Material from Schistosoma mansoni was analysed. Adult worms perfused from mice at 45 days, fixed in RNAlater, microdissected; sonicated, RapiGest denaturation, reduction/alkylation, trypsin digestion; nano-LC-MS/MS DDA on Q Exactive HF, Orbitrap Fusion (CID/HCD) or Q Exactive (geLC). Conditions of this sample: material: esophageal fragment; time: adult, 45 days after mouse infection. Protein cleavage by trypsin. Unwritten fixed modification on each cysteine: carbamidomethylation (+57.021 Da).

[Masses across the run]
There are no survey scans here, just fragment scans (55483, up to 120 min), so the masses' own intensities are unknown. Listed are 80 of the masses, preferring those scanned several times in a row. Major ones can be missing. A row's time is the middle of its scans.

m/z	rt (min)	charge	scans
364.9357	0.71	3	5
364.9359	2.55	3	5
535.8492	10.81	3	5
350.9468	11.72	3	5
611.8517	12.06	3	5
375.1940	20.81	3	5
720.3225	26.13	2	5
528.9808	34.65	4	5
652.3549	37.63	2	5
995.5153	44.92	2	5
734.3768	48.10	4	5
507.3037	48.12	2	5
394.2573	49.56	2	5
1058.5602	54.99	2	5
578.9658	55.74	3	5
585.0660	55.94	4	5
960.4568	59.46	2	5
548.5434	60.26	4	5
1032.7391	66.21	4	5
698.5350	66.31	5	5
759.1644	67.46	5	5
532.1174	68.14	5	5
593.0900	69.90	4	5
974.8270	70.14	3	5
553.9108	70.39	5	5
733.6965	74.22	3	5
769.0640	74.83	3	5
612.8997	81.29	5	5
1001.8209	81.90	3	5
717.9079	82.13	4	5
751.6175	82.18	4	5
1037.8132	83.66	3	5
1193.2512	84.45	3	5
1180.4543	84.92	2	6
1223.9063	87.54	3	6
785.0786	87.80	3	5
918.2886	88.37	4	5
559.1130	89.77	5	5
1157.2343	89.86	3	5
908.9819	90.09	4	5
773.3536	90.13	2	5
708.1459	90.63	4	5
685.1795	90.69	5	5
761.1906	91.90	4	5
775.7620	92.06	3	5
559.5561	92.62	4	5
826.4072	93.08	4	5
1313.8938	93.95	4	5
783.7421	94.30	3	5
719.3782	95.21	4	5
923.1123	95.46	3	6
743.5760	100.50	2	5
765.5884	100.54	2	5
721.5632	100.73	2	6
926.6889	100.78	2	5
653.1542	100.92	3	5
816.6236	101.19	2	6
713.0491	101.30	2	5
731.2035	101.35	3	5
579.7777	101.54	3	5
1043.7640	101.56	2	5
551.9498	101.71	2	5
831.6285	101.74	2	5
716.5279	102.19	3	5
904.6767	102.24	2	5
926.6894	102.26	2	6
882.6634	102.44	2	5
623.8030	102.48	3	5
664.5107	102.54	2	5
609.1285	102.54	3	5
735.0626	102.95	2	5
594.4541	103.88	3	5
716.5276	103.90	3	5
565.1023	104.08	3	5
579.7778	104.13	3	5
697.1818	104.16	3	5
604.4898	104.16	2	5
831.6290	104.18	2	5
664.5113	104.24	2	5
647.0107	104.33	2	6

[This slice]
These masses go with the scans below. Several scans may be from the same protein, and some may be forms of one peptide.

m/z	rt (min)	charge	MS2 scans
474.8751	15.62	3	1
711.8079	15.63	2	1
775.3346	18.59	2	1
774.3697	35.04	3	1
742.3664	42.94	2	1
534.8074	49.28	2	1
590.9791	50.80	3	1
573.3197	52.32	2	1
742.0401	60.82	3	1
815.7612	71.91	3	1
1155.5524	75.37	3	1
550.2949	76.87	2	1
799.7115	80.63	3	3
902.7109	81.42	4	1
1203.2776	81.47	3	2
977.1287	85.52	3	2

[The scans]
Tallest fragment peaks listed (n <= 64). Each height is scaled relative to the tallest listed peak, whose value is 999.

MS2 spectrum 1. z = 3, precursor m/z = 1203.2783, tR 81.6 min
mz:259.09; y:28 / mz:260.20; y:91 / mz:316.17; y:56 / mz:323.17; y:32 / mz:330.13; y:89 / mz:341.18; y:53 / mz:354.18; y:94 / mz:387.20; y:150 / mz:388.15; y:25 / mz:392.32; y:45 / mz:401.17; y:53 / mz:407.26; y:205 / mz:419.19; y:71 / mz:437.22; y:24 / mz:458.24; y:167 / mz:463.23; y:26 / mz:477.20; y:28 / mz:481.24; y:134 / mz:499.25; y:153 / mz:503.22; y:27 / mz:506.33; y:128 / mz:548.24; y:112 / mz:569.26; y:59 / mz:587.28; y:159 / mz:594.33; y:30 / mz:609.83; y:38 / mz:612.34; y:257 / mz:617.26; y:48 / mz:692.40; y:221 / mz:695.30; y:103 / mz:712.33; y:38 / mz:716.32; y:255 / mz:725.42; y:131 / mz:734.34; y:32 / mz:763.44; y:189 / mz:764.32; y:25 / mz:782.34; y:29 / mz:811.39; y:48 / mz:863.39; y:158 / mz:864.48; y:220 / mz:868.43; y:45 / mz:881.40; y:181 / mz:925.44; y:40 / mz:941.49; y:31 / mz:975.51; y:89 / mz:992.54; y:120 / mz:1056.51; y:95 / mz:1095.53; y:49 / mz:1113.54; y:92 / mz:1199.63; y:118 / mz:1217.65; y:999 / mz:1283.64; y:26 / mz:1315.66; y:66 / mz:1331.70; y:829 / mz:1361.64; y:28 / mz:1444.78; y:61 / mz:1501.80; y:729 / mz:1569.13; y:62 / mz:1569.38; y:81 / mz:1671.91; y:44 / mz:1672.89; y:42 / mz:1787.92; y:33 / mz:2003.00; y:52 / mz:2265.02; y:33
Suggested sequence: FAAEEFSVPAATSAIITDDGIGINPQQTAGEVFLK [near certain, 99%]
Source protein: Ubiquitin-fold modifier 1 (C4QLP6)
Marked peaks: 260.20 y2, 407.26 y3, 506.33 y4, 692.40 y6, 763.44 y7, 864.48 y8, 992.54 y9, 1217.65 y11, 1331.70 y12, 1444.78 y13, 1501.80 y14, 1671.91 y16, 2003.00 y19, 419.19 b4, 548.24 b5, 695.30 b6, 782.34 b7, 881.40 b8, 975.51 y9-NH3, 1199.63 y11-H2O, 764.32 b7-H2O, 863.39 b8-H2O, 1361.64 b14-H2O, 259.09 int(EE), 330.13 int(AEE), 341.18 int(PAAT), 354.18 int(PQQ), 401.17 int(AAEE), 477.20 int(AEEF), 499.25 int(PAATSA)

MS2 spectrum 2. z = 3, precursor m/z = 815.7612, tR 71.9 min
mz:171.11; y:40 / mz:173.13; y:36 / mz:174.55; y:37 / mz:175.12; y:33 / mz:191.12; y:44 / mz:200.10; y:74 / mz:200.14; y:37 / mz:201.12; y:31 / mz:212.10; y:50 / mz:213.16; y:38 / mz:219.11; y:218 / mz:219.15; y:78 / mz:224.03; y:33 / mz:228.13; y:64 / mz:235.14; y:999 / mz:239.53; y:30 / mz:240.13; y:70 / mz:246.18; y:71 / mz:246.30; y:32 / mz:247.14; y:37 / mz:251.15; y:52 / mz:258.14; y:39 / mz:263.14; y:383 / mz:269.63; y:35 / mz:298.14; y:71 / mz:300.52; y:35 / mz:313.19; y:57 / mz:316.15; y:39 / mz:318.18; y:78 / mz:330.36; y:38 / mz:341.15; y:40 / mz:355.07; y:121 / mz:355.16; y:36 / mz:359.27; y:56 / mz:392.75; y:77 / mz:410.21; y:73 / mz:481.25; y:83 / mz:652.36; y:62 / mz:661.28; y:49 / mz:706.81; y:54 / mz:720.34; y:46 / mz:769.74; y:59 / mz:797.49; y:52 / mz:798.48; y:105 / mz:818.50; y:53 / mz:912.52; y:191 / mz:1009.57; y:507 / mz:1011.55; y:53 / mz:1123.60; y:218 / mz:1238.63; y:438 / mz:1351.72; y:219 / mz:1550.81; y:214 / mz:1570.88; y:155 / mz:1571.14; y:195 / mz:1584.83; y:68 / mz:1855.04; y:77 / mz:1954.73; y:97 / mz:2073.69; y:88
Suggested sequence: YVFAVDSIAQLDNPDTLSHLVK [near certain, 99%]
Source protein: Fe2OG dioxygenase domain-containing protein (A0A5K4FFP2)
Marked peaks: 246.18 y2, 359.27 y3, 797.49 y7, 912.52 y8, 1009.57 y9, 1123.60 y10, 1238.63 y11, 1351.72 y12, 1550.81 y14, 263.14 b2, 410.21 b3, 481.25 b4, 235.14 a2, 171.11 int(AV), 173.13 int(SI-CO), 191.12 int(FA-CO), 200.10 int(AQ), 201.12 int(SI), 212.10 int(NP), 213.16 int(LV), 219.11 int(FA), 219.15 int(VF-CO), 247.14 int(VF), 251.15 int(HL), 298.14 int(DSI-H2O), 313.19 int(IAQ), 316.15 int(DSI), 318.18 int(VFA)

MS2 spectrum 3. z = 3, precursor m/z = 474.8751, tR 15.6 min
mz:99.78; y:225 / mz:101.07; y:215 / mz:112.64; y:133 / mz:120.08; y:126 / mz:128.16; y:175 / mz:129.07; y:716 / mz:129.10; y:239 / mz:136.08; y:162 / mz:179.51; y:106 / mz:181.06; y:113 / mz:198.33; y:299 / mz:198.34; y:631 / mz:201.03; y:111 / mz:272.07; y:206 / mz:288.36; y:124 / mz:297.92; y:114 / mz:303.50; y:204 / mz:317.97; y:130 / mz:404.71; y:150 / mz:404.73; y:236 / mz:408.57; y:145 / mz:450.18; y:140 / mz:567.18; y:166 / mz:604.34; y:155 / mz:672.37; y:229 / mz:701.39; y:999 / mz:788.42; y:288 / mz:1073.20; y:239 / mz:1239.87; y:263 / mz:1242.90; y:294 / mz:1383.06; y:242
Suggested sequence: ECGCQSPSVDRK [very likely, 90%]
Source protein: Family S9 non-peptidase homologue (S09 family) (A0A3Q0KMM5)
Marked peaks: 604.34 y5, 701.39 y6, 788.42 y7, 129.10 y1-H2O, 272.07 b2-H2O, 101.07 imm Q

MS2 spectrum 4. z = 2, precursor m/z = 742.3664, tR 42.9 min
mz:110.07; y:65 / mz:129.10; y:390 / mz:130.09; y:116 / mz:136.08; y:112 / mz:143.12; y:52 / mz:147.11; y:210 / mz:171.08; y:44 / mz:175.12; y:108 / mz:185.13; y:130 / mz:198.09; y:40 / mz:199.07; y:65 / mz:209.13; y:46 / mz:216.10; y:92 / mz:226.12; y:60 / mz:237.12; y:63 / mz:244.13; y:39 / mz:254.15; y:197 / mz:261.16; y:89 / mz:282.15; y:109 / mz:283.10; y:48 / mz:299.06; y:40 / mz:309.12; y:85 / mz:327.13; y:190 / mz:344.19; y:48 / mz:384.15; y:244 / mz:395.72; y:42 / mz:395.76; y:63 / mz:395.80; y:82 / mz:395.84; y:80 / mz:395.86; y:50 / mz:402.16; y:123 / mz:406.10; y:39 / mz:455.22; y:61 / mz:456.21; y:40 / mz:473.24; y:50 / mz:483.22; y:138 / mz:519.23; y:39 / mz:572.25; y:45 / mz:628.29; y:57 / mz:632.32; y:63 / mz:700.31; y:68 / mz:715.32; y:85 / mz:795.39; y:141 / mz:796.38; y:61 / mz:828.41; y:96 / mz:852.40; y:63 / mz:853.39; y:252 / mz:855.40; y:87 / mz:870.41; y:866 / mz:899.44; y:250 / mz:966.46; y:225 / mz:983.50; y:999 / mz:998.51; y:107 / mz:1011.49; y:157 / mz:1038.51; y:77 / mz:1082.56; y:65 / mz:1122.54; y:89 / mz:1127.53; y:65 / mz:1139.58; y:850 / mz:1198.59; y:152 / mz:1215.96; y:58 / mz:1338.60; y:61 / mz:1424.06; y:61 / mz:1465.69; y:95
Suggested sequence: no confident match

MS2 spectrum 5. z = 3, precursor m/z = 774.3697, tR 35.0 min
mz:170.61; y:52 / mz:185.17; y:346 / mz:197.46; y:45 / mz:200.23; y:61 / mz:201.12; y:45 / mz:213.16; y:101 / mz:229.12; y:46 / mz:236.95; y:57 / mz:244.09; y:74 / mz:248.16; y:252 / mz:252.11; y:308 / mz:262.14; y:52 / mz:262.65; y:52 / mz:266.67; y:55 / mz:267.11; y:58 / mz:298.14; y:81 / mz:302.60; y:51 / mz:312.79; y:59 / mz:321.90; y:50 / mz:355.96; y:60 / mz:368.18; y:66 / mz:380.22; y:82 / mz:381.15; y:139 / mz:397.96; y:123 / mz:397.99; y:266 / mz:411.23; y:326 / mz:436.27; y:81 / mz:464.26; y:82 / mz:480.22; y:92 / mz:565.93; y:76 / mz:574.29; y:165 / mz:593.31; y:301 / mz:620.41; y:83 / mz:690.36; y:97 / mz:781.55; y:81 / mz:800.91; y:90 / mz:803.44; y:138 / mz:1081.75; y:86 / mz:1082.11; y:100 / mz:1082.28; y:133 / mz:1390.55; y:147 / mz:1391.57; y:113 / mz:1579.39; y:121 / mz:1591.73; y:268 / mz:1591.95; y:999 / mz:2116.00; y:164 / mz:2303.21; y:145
Suggested sequence: IVNHEPIKDDDDDQLYYTK [near certain, 99%]
Source protein: Fe2OG dioxygenase domain-containing protein (A0A5K4FFP2)
Marked peaks: 248.16 y2, 411.23 y3, 574.29 y4, 1390.55 y11, 213.16 b2, 464.26 b4, 593.31 b5, 690.36 b6, 803.44 b7, 185.17 a2, 381.15 int(NHE), 480.22 int(VNHE)

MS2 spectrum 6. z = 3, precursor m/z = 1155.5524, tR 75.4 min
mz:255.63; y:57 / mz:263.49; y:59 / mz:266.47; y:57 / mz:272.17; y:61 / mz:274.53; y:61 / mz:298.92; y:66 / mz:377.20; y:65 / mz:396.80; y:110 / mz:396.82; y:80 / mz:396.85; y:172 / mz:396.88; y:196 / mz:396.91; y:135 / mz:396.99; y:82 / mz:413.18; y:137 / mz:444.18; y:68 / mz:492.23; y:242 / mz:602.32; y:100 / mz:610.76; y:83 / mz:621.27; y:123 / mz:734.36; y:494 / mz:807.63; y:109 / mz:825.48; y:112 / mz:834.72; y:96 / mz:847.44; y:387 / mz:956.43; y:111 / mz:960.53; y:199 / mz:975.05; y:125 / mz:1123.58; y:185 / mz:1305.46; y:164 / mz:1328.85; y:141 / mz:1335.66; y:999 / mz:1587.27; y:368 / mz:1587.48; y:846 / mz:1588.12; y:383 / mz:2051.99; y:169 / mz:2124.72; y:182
Suggested sequence: ISTPEWPLFHSTDGFVSNNPDYLILEDETK [very likely, 90%]
Source protein: Family S9 non-peptidase homologue (S09 family) (A0A3Q0KMM5)
Marked peaks: 377.20 y3, 492.23 y4, 621.27 y5, 734.36 y6, 847.44 y7, 960.53 y8, 1123.58 y9, 1335.66 y11, 413.18 int(PEW), 602.32 int(PDYLI)

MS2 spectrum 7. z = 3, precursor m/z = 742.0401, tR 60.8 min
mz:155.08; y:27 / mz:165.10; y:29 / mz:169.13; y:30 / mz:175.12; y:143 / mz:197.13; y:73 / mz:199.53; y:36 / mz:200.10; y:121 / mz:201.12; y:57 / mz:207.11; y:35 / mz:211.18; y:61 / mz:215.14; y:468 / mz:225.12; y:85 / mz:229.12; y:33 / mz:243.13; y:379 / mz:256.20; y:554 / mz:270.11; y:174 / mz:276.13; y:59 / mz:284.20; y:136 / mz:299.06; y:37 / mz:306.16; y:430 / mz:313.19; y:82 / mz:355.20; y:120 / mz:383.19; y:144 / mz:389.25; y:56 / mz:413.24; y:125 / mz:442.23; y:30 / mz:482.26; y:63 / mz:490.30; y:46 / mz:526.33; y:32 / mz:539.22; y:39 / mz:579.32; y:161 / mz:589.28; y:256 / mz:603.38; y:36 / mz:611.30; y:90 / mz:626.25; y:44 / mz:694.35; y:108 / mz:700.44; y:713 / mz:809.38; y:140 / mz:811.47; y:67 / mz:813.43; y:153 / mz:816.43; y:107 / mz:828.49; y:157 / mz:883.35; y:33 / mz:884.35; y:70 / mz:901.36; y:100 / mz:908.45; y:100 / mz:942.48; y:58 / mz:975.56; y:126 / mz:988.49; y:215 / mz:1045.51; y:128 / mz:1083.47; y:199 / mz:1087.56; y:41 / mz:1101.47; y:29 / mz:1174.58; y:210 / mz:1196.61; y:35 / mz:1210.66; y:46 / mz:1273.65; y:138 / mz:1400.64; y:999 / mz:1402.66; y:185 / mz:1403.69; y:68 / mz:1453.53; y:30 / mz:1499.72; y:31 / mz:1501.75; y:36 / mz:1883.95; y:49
Suggested sequence: TGDHQSTSSLSFFQPLTITR via the M+1 peak [near certain, 99%]
Source protein: Gamma-tubulin complex component (A0A3Q0KR52)
Marked peaks: 175.12 y1, 389.25 y3, 490.30 y4, 603.38 y5, 700.44 y6, 828.49 y7, 975.56 y8, 539.22 b5, 626.25 b6, 901.36 b9, 1101.47 b11, 811.47 y7-NH3, 883.35 b9-H2O, 1083.47 b11-H2O, 526.33 int(PLTIT), 884.35 b9-H2O isotope

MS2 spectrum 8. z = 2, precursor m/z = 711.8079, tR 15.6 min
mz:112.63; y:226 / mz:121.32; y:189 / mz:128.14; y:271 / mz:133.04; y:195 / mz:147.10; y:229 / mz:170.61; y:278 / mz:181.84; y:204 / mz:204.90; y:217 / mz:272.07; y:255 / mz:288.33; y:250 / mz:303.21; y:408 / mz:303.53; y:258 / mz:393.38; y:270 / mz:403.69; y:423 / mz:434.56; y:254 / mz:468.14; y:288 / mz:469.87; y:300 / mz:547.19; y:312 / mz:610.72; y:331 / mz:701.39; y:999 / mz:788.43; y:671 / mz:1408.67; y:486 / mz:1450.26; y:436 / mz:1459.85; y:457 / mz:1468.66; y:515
Suggested sequence: ECGCQSPSVDRK [very likely, 90%]
Source protein: Family S9 non-peptidase homologue (S09 family) (A0A3Q0KMM5)
Marked peaks: 303.21 y2, 701.39 y6, 788.43 y7, 272.07 b2-H2O, 133.04 imm C(cam)

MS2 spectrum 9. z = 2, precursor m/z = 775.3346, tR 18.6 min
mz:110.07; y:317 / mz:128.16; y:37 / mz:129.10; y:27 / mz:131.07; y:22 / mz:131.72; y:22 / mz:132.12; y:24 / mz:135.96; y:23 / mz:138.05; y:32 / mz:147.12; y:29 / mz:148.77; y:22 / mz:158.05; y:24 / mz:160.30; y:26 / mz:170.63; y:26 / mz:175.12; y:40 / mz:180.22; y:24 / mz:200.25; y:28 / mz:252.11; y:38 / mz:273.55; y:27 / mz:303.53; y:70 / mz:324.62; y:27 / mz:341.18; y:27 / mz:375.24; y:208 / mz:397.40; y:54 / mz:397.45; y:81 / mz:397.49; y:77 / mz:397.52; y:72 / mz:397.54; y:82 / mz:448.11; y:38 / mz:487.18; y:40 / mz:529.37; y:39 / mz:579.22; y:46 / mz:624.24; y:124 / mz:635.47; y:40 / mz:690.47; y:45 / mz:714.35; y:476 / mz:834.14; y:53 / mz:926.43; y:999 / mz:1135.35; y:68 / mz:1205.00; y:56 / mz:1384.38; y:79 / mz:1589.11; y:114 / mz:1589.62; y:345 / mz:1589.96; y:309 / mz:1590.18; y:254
Suggested sequence: [Acetyl]-TDNNHPDHSDSIR [very likely, 90%]
Source protein: UBX domain-containing protein (A0A5K4F2V0)
Marked peaks: 175.12 y1, 375.24 y3, 714.35 y6, 926.43 y8, 487.18 b4, 624.24 b5, 579.22 b10-H2O²⁺, 252.11 int(NH), 110.07 imm H

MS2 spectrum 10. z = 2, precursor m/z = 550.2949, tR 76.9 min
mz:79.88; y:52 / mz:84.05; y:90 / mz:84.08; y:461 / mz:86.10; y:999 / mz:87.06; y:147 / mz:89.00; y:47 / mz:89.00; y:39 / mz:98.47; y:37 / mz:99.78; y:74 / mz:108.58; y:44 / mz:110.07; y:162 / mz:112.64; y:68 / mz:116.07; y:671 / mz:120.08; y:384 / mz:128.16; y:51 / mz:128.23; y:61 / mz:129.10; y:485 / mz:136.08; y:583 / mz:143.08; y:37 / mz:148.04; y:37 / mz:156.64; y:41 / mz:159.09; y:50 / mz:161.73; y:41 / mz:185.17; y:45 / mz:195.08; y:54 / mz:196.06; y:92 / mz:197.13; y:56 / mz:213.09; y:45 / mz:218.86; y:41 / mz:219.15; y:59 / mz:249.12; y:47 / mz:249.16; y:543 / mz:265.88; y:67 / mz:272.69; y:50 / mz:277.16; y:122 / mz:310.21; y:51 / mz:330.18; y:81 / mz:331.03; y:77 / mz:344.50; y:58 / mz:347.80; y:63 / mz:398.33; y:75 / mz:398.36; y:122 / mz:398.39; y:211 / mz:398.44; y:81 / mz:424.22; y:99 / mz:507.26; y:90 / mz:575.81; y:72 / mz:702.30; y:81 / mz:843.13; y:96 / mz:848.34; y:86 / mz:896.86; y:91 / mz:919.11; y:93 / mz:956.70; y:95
Suggested sequence: YIFVTFVNP [very likely, 85%]; else another sequence or form [long shot, 15%]
Source protein: Fe2OG dioxygenase domain-containing protein (A0A5K4FFP2)
Marked peaks: 116.07 y1, 277.16 b2, 424.22 b3, 213.09 y2-NH3, 249.16 a2, 249.12 int(TF), 86.10 imm L/I, 87.06 imm N, 120.08 imm F, 136.08 imm Y

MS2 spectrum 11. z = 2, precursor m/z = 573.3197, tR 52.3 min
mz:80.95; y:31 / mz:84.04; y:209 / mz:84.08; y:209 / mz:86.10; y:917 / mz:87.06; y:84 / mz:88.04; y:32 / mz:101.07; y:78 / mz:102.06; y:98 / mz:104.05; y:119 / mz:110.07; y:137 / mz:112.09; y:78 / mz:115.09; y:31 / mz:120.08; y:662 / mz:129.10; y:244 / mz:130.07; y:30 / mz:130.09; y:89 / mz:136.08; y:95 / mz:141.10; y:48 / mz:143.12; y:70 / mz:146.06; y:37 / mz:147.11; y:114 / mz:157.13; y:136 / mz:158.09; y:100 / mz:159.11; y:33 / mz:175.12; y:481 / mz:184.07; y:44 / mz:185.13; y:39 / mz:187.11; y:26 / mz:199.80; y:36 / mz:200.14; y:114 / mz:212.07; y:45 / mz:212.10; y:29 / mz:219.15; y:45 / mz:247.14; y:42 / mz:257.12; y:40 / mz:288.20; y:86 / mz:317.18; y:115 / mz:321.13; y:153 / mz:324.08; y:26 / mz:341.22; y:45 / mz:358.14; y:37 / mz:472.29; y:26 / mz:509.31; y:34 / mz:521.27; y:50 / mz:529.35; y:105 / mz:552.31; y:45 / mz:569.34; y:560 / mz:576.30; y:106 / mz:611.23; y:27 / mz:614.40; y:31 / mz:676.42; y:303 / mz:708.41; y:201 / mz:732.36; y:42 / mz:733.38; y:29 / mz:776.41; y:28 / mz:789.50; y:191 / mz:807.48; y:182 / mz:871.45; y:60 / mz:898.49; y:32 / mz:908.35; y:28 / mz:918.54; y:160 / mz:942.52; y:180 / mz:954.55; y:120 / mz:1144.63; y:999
Suggested sequence: SLFGPDIQLR [long shot, 20%]; else SGRYIPPSLR [long shot, 20%]; else another sequence or form [toss-up, 60%]
More than one sequence is compatible with the scan.
Source protein: phenylalanine--tRNA ligase (A0A3Q0KPU4), if the peptide is right
Marked peaks for the leading candidate: 175.12 y1, 288.20 y2, 529.35 y4, 158.09 y1-NH3, 84.04 imm Q-NH3, 86.10 imm L/I, 88.04 imm D, 101.07 imm Q, 112.09 imm R-NH3, 120.08 imm F

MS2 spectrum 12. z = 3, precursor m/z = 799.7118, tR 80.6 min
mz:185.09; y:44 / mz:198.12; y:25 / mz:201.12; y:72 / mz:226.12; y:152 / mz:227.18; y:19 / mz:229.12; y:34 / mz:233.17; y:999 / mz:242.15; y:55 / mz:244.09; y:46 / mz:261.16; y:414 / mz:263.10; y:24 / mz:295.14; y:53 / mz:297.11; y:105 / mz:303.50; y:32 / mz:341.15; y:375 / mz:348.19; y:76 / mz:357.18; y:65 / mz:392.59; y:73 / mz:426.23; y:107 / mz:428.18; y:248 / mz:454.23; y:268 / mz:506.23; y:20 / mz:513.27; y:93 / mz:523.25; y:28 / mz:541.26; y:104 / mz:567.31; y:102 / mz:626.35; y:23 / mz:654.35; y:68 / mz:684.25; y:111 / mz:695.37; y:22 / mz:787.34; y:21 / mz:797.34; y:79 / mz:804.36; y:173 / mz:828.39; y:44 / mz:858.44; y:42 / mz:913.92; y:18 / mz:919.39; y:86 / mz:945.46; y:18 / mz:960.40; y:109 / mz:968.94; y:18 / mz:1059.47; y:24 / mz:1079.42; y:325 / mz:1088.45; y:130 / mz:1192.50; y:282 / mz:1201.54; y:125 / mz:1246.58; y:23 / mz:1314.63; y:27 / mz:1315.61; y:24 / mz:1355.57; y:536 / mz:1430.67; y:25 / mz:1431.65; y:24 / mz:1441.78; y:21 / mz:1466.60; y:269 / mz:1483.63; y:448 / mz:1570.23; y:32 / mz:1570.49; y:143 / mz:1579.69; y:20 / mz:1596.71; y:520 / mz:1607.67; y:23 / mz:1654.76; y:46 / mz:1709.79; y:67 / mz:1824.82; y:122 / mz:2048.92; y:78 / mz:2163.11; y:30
Suggested sequence: FLSPQDIIQYLCDRHDVYD [near certain, 99%]
Source protein: Acyl carrier protein (A0AA82N8I4)
Marked peaks: 297.11 y2, 804.36 y6, 919.39 y7, 1079.42 y8, 1192.50 y9, 1355.57 y10, 1483.63 y11, 1596.71 y12, 1709.79 y13, 1824.82 y14, 261.16 b2, 348.19 b3, 787.34 y6-NH3, 1466.60 y11-NH3, 1579.69 y12-NH3, 233.17 a2, 185.09 int(SP), 198.12 int(PQ-CO), 201.12 int(LS), 226.12 int(PQ), 227.18 int(II), 229.12 int(DI), 242.15 int(IQ), 244.09 int(QD), 341.15 int(PQD), 357.18 int(QDI), 426.23 int(LSPQ), 428.18 int(SPQD), 454.23 int(PQDI), 567.31 int(PQDII), 695.37 int(PQDIIQ)

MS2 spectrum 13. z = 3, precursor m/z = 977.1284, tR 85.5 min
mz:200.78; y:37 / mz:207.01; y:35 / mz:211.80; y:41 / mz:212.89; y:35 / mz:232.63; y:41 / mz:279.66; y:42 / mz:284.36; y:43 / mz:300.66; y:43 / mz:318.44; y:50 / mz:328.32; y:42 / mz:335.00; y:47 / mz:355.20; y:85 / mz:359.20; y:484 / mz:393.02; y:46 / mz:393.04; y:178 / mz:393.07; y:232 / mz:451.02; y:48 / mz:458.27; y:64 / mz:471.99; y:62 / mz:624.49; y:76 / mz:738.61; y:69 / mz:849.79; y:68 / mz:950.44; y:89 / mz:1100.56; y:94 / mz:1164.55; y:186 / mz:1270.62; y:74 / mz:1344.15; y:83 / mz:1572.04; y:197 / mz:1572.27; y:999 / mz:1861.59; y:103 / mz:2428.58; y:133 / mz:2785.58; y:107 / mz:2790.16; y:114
Suggested sequence: no reliable match

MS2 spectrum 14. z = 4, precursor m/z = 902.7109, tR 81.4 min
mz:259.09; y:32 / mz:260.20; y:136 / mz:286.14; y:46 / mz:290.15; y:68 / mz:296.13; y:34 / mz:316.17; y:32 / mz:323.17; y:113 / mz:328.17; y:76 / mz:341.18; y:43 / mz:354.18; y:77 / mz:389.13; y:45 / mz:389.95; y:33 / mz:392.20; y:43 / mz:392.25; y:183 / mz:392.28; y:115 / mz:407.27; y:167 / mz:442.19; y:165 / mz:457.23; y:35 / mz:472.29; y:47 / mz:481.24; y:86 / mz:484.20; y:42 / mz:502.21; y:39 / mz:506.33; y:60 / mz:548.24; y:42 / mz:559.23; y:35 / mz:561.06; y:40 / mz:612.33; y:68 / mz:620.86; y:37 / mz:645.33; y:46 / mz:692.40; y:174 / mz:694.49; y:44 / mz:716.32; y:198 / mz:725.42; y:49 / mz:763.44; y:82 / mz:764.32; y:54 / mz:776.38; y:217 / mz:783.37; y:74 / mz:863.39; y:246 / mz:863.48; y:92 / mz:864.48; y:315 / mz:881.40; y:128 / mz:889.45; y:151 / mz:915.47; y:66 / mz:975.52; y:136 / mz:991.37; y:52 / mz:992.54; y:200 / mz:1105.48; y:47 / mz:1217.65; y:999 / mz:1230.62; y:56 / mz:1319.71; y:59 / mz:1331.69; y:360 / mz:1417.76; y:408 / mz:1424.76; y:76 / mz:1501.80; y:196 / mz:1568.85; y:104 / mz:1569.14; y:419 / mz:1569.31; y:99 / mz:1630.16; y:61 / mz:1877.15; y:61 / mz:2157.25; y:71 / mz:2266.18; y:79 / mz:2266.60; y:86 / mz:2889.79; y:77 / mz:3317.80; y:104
The same neutral mass as scan 1, at another charge and at about the same time. Shared peaks include that scan's y4, y6, y7, y8, y9, y11, y12 and y14.
Suggested sequence: FAAEEFSVPAATSAIITDDGIGINPQQTAGEVFLK [very likely, 90%]
Source protein: Ubiquitin-fold modifier 1 (C4QLP6)
Marked peaks: 260.20 y2, 407.27 y3, 506.33 y4, 692.40 y6, 763.44 y7, 864.48 y8, 992.54 y9, 1217.65 y11, 1331.69 y12, 1501.80 y14, 290.15 b3, 548.24 b5, 881.40 b8, 975.52 y9-NH3, 764.32 b7-H2O, 863.39 b8-H2O, 259.09 int(EE), 286.14 int(DGI), 341.18 int(PAAT), 354.18 int(PQQ), 389.13 int(TDDG)

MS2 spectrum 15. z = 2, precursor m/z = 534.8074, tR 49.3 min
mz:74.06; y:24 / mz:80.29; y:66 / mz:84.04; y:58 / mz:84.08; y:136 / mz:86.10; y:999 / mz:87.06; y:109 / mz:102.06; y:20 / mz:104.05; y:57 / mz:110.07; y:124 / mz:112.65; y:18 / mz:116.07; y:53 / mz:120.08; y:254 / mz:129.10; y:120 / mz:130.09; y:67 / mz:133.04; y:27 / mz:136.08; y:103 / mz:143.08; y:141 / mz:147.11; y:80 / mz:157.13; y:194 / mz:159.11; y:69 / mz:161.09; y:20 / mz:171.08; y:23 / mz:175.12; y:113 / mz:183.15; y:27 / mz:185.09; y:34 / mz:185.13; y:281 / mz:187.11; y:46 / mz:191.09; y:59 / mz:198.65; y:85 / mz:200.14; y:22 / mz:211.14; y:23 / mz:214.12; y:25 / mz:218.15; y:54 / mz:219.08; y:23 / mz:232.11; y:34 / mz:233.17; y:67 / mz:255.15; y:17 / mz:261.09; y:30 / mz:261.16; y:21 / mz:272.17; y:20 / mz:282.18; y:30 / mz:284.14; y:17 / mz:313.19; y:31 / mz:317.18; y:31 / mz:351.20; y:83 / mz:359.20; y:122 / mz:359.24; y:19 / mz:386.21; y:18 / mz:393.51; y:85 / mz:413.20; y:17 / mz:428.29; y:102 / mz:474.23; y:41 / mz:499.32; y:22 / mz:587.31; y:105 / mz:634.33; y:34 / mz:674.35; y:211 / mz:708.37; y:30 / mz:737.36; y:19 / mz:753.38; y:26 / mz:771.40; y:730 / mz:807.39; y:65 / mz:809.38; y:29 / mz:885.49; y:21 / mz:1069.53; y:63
Suggested sequence: ALLPSLDSPR [near certain, 99%]
Source protein: Putative dna-directed RNA polymerase II (G4VLA9)
Marked peaks: 175.12 y1, 272.17 y2, 359.20 y3, 474.23 y4, 587.31 y5, 674.35 y6, 771.40 y7, 386.21 y7²⁺, 185.13 b2, 255.15 y2-NH3, 157.13 a2, 183.15 int(LP-CO), 185.09 int(PS), 211.14 int(LP), 413.20 int(PSLD), 86.10 imm L/I

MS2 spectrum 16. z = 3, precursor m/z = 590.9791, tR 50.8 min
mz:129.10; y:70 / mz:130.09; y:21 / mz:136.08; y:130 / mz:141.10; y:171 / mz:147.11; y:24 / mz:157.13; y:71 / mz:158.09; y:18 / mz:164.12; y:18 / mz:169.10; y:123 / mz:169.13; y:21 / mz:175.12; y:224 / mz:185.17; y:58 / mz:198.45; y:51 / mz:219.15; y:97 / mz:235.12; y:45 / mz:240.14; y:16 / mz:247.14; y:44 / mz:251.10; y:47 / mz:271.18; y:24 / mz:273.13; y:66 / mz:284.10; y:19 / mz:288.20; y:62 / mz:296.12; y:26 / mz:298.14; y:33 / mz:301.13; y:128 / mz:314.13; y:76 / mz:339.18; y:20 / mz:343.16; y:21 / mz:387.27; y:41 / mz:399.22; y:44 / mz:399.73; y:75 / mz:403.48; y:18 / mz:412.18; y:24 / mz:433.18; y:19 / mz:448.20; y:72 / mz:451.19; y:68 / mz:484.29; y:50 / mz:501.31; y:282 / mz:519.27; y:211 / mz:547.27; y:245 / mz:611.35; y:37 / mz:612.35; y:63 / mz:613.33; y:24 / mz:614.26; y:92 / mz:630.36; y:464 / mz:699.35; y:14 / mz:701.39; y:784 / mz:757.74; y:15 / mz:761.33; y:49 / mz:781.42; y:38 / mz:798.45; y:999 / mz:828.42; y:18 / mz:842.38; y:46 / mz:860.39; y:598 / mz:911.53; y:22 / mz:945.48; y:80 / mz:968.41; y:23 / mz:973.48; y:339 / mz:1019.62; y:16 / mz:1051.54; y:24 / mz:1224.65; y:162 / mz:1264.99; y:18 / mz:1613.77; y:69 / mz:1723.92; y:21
Suggested sequence: VFYHPTDIPAENVLR [near certain, 99%]
Source protein: UBX domain-containing protein (A0A5K4F2V0)
Marked peaks: 175.12 y1, 288.20 y2, 387.27 y3, 501.31 y4, 630.36 y5, 701.39 y6, 798.45 y7, 399.73 y7²⁺, 911.53 y8, 1224.65 y11, 247.14 b2, 547.27 b4, 860.39 b7, 973.48 b8, 158.09 y1-NH3, 271.18 y2-NH3, 484.29 y4-NH3, 612.35 y5-H2O, 613.33 y5-NH3, 781.42 y7-NH3, 842.38 b7-H2O, 219.15 a2, 519.27 a4, 945.48 a8, 141.10 int(PA-CO), 169.10 int(PA), 235.12 int(HP), 273.13 int(YH-CO), 296.12 int(PTD-H2O), 298.14 int(PAE), 301.13 int(YH), 314.13 int(PTD), 343.16 int(ENV), 412.18 int(PAEN), 448.20 int(FYH), 451.19 int(HPTD), 136.08 imm Y

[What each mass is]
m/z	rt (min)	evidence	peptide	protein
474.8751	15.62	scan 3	ECGCQSPSVDRK	Family S9 non-peptidase homologue (S09 family) (A0A3Q0KMM5)
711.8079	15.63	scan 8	ECGCQSPSVDRK	Family S9 non-peptidase homologue (S09 family) (A0A3Q0KMM5)
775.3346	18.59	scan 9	[Acetyl]-TDNNHPDHSDSIR	UBX domain-containing protein (A0A5K4F2V0)
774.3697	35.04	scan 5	IVNHEPIKDDDDDQLYYTK	Fe2OG dioxygenase domain-containing protein (A0A5K4FFP2)
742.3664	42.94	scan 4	unknown	-
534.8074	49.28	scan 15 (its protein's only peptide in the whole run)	ALLPSLDSPR	Putative dna-directed RNA polymerase II (G4VLA9) (rests on one peptide)
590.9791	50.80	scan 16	VFYHPTDIPAENVLR	UBX domain-containing protein (A0A5K4F2V0)
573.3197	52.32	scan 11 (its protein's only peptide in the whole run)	SLFGPDIQLR (only a guess)	phenylalanine--tRNA ligase (A0A3Q0KPU4), if the peptide is right (rests on one peptide)
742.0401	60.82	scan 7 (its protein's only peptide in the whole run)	TGDHQSTSSLSFFQPLTITR via the M+1 peak	Gamma-tubulin complex component (A0A3Q0KR52) (rests on one peptide)
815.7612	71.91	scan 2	YVFAVDSIAQLDNPDTLSHLVK	Fe2OG dioxygenase domain-containing protein (A0A5K4FFP2)
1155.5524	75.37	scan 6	ISTPEWPLFHSTDGFVSNNPDYLILEDETK	Family S9 non-peptidase homologue (S09 family) (A0A3Q0KMM5)
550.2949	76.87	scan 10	YIFVTFVNP	Fe2OG dioxygenase domain-containing protein (A0A5K4FFP2)
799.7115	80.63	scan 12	FLSPQDIIQYLCDRHDVYD	Acyl carrier protein (A0AA82N8I4)
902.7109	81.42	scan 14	FAAEEFSVPAATSAIITDDGIGINPQQTAGEVFLK	Ubiquitin-fold modifier 1 (C4QLP6)
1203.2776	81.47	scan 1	FAAEEFSVPAATSAIITDDGIGINPQQTAGEVFLK	Ubiquitin-fold modifier 1 (C4QLP6)
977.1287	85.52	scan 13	unknown	-

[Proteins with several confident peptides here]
- Scans 2, 5 and 10: 3 peptides of Fe2OG dioxygenase domain-containing protein (A0A5K4FFP2). These scans cover residues 167-185, 375-396 and 713-721 of its 721 residues.
- Scans 3, 6 and 8: 2 peptides of Family S9 non-peptidase homologue (S09 family) (A0A3Q0KMM5). These scans cover residues 290-301 and 608-637 of its 694 residues.
- Scans 9 and 16: 2 peptides of UBX domain-containing protein (A0A5K4F2V0). These scans cover residues 2-14 and 263-277 of its 316 residues.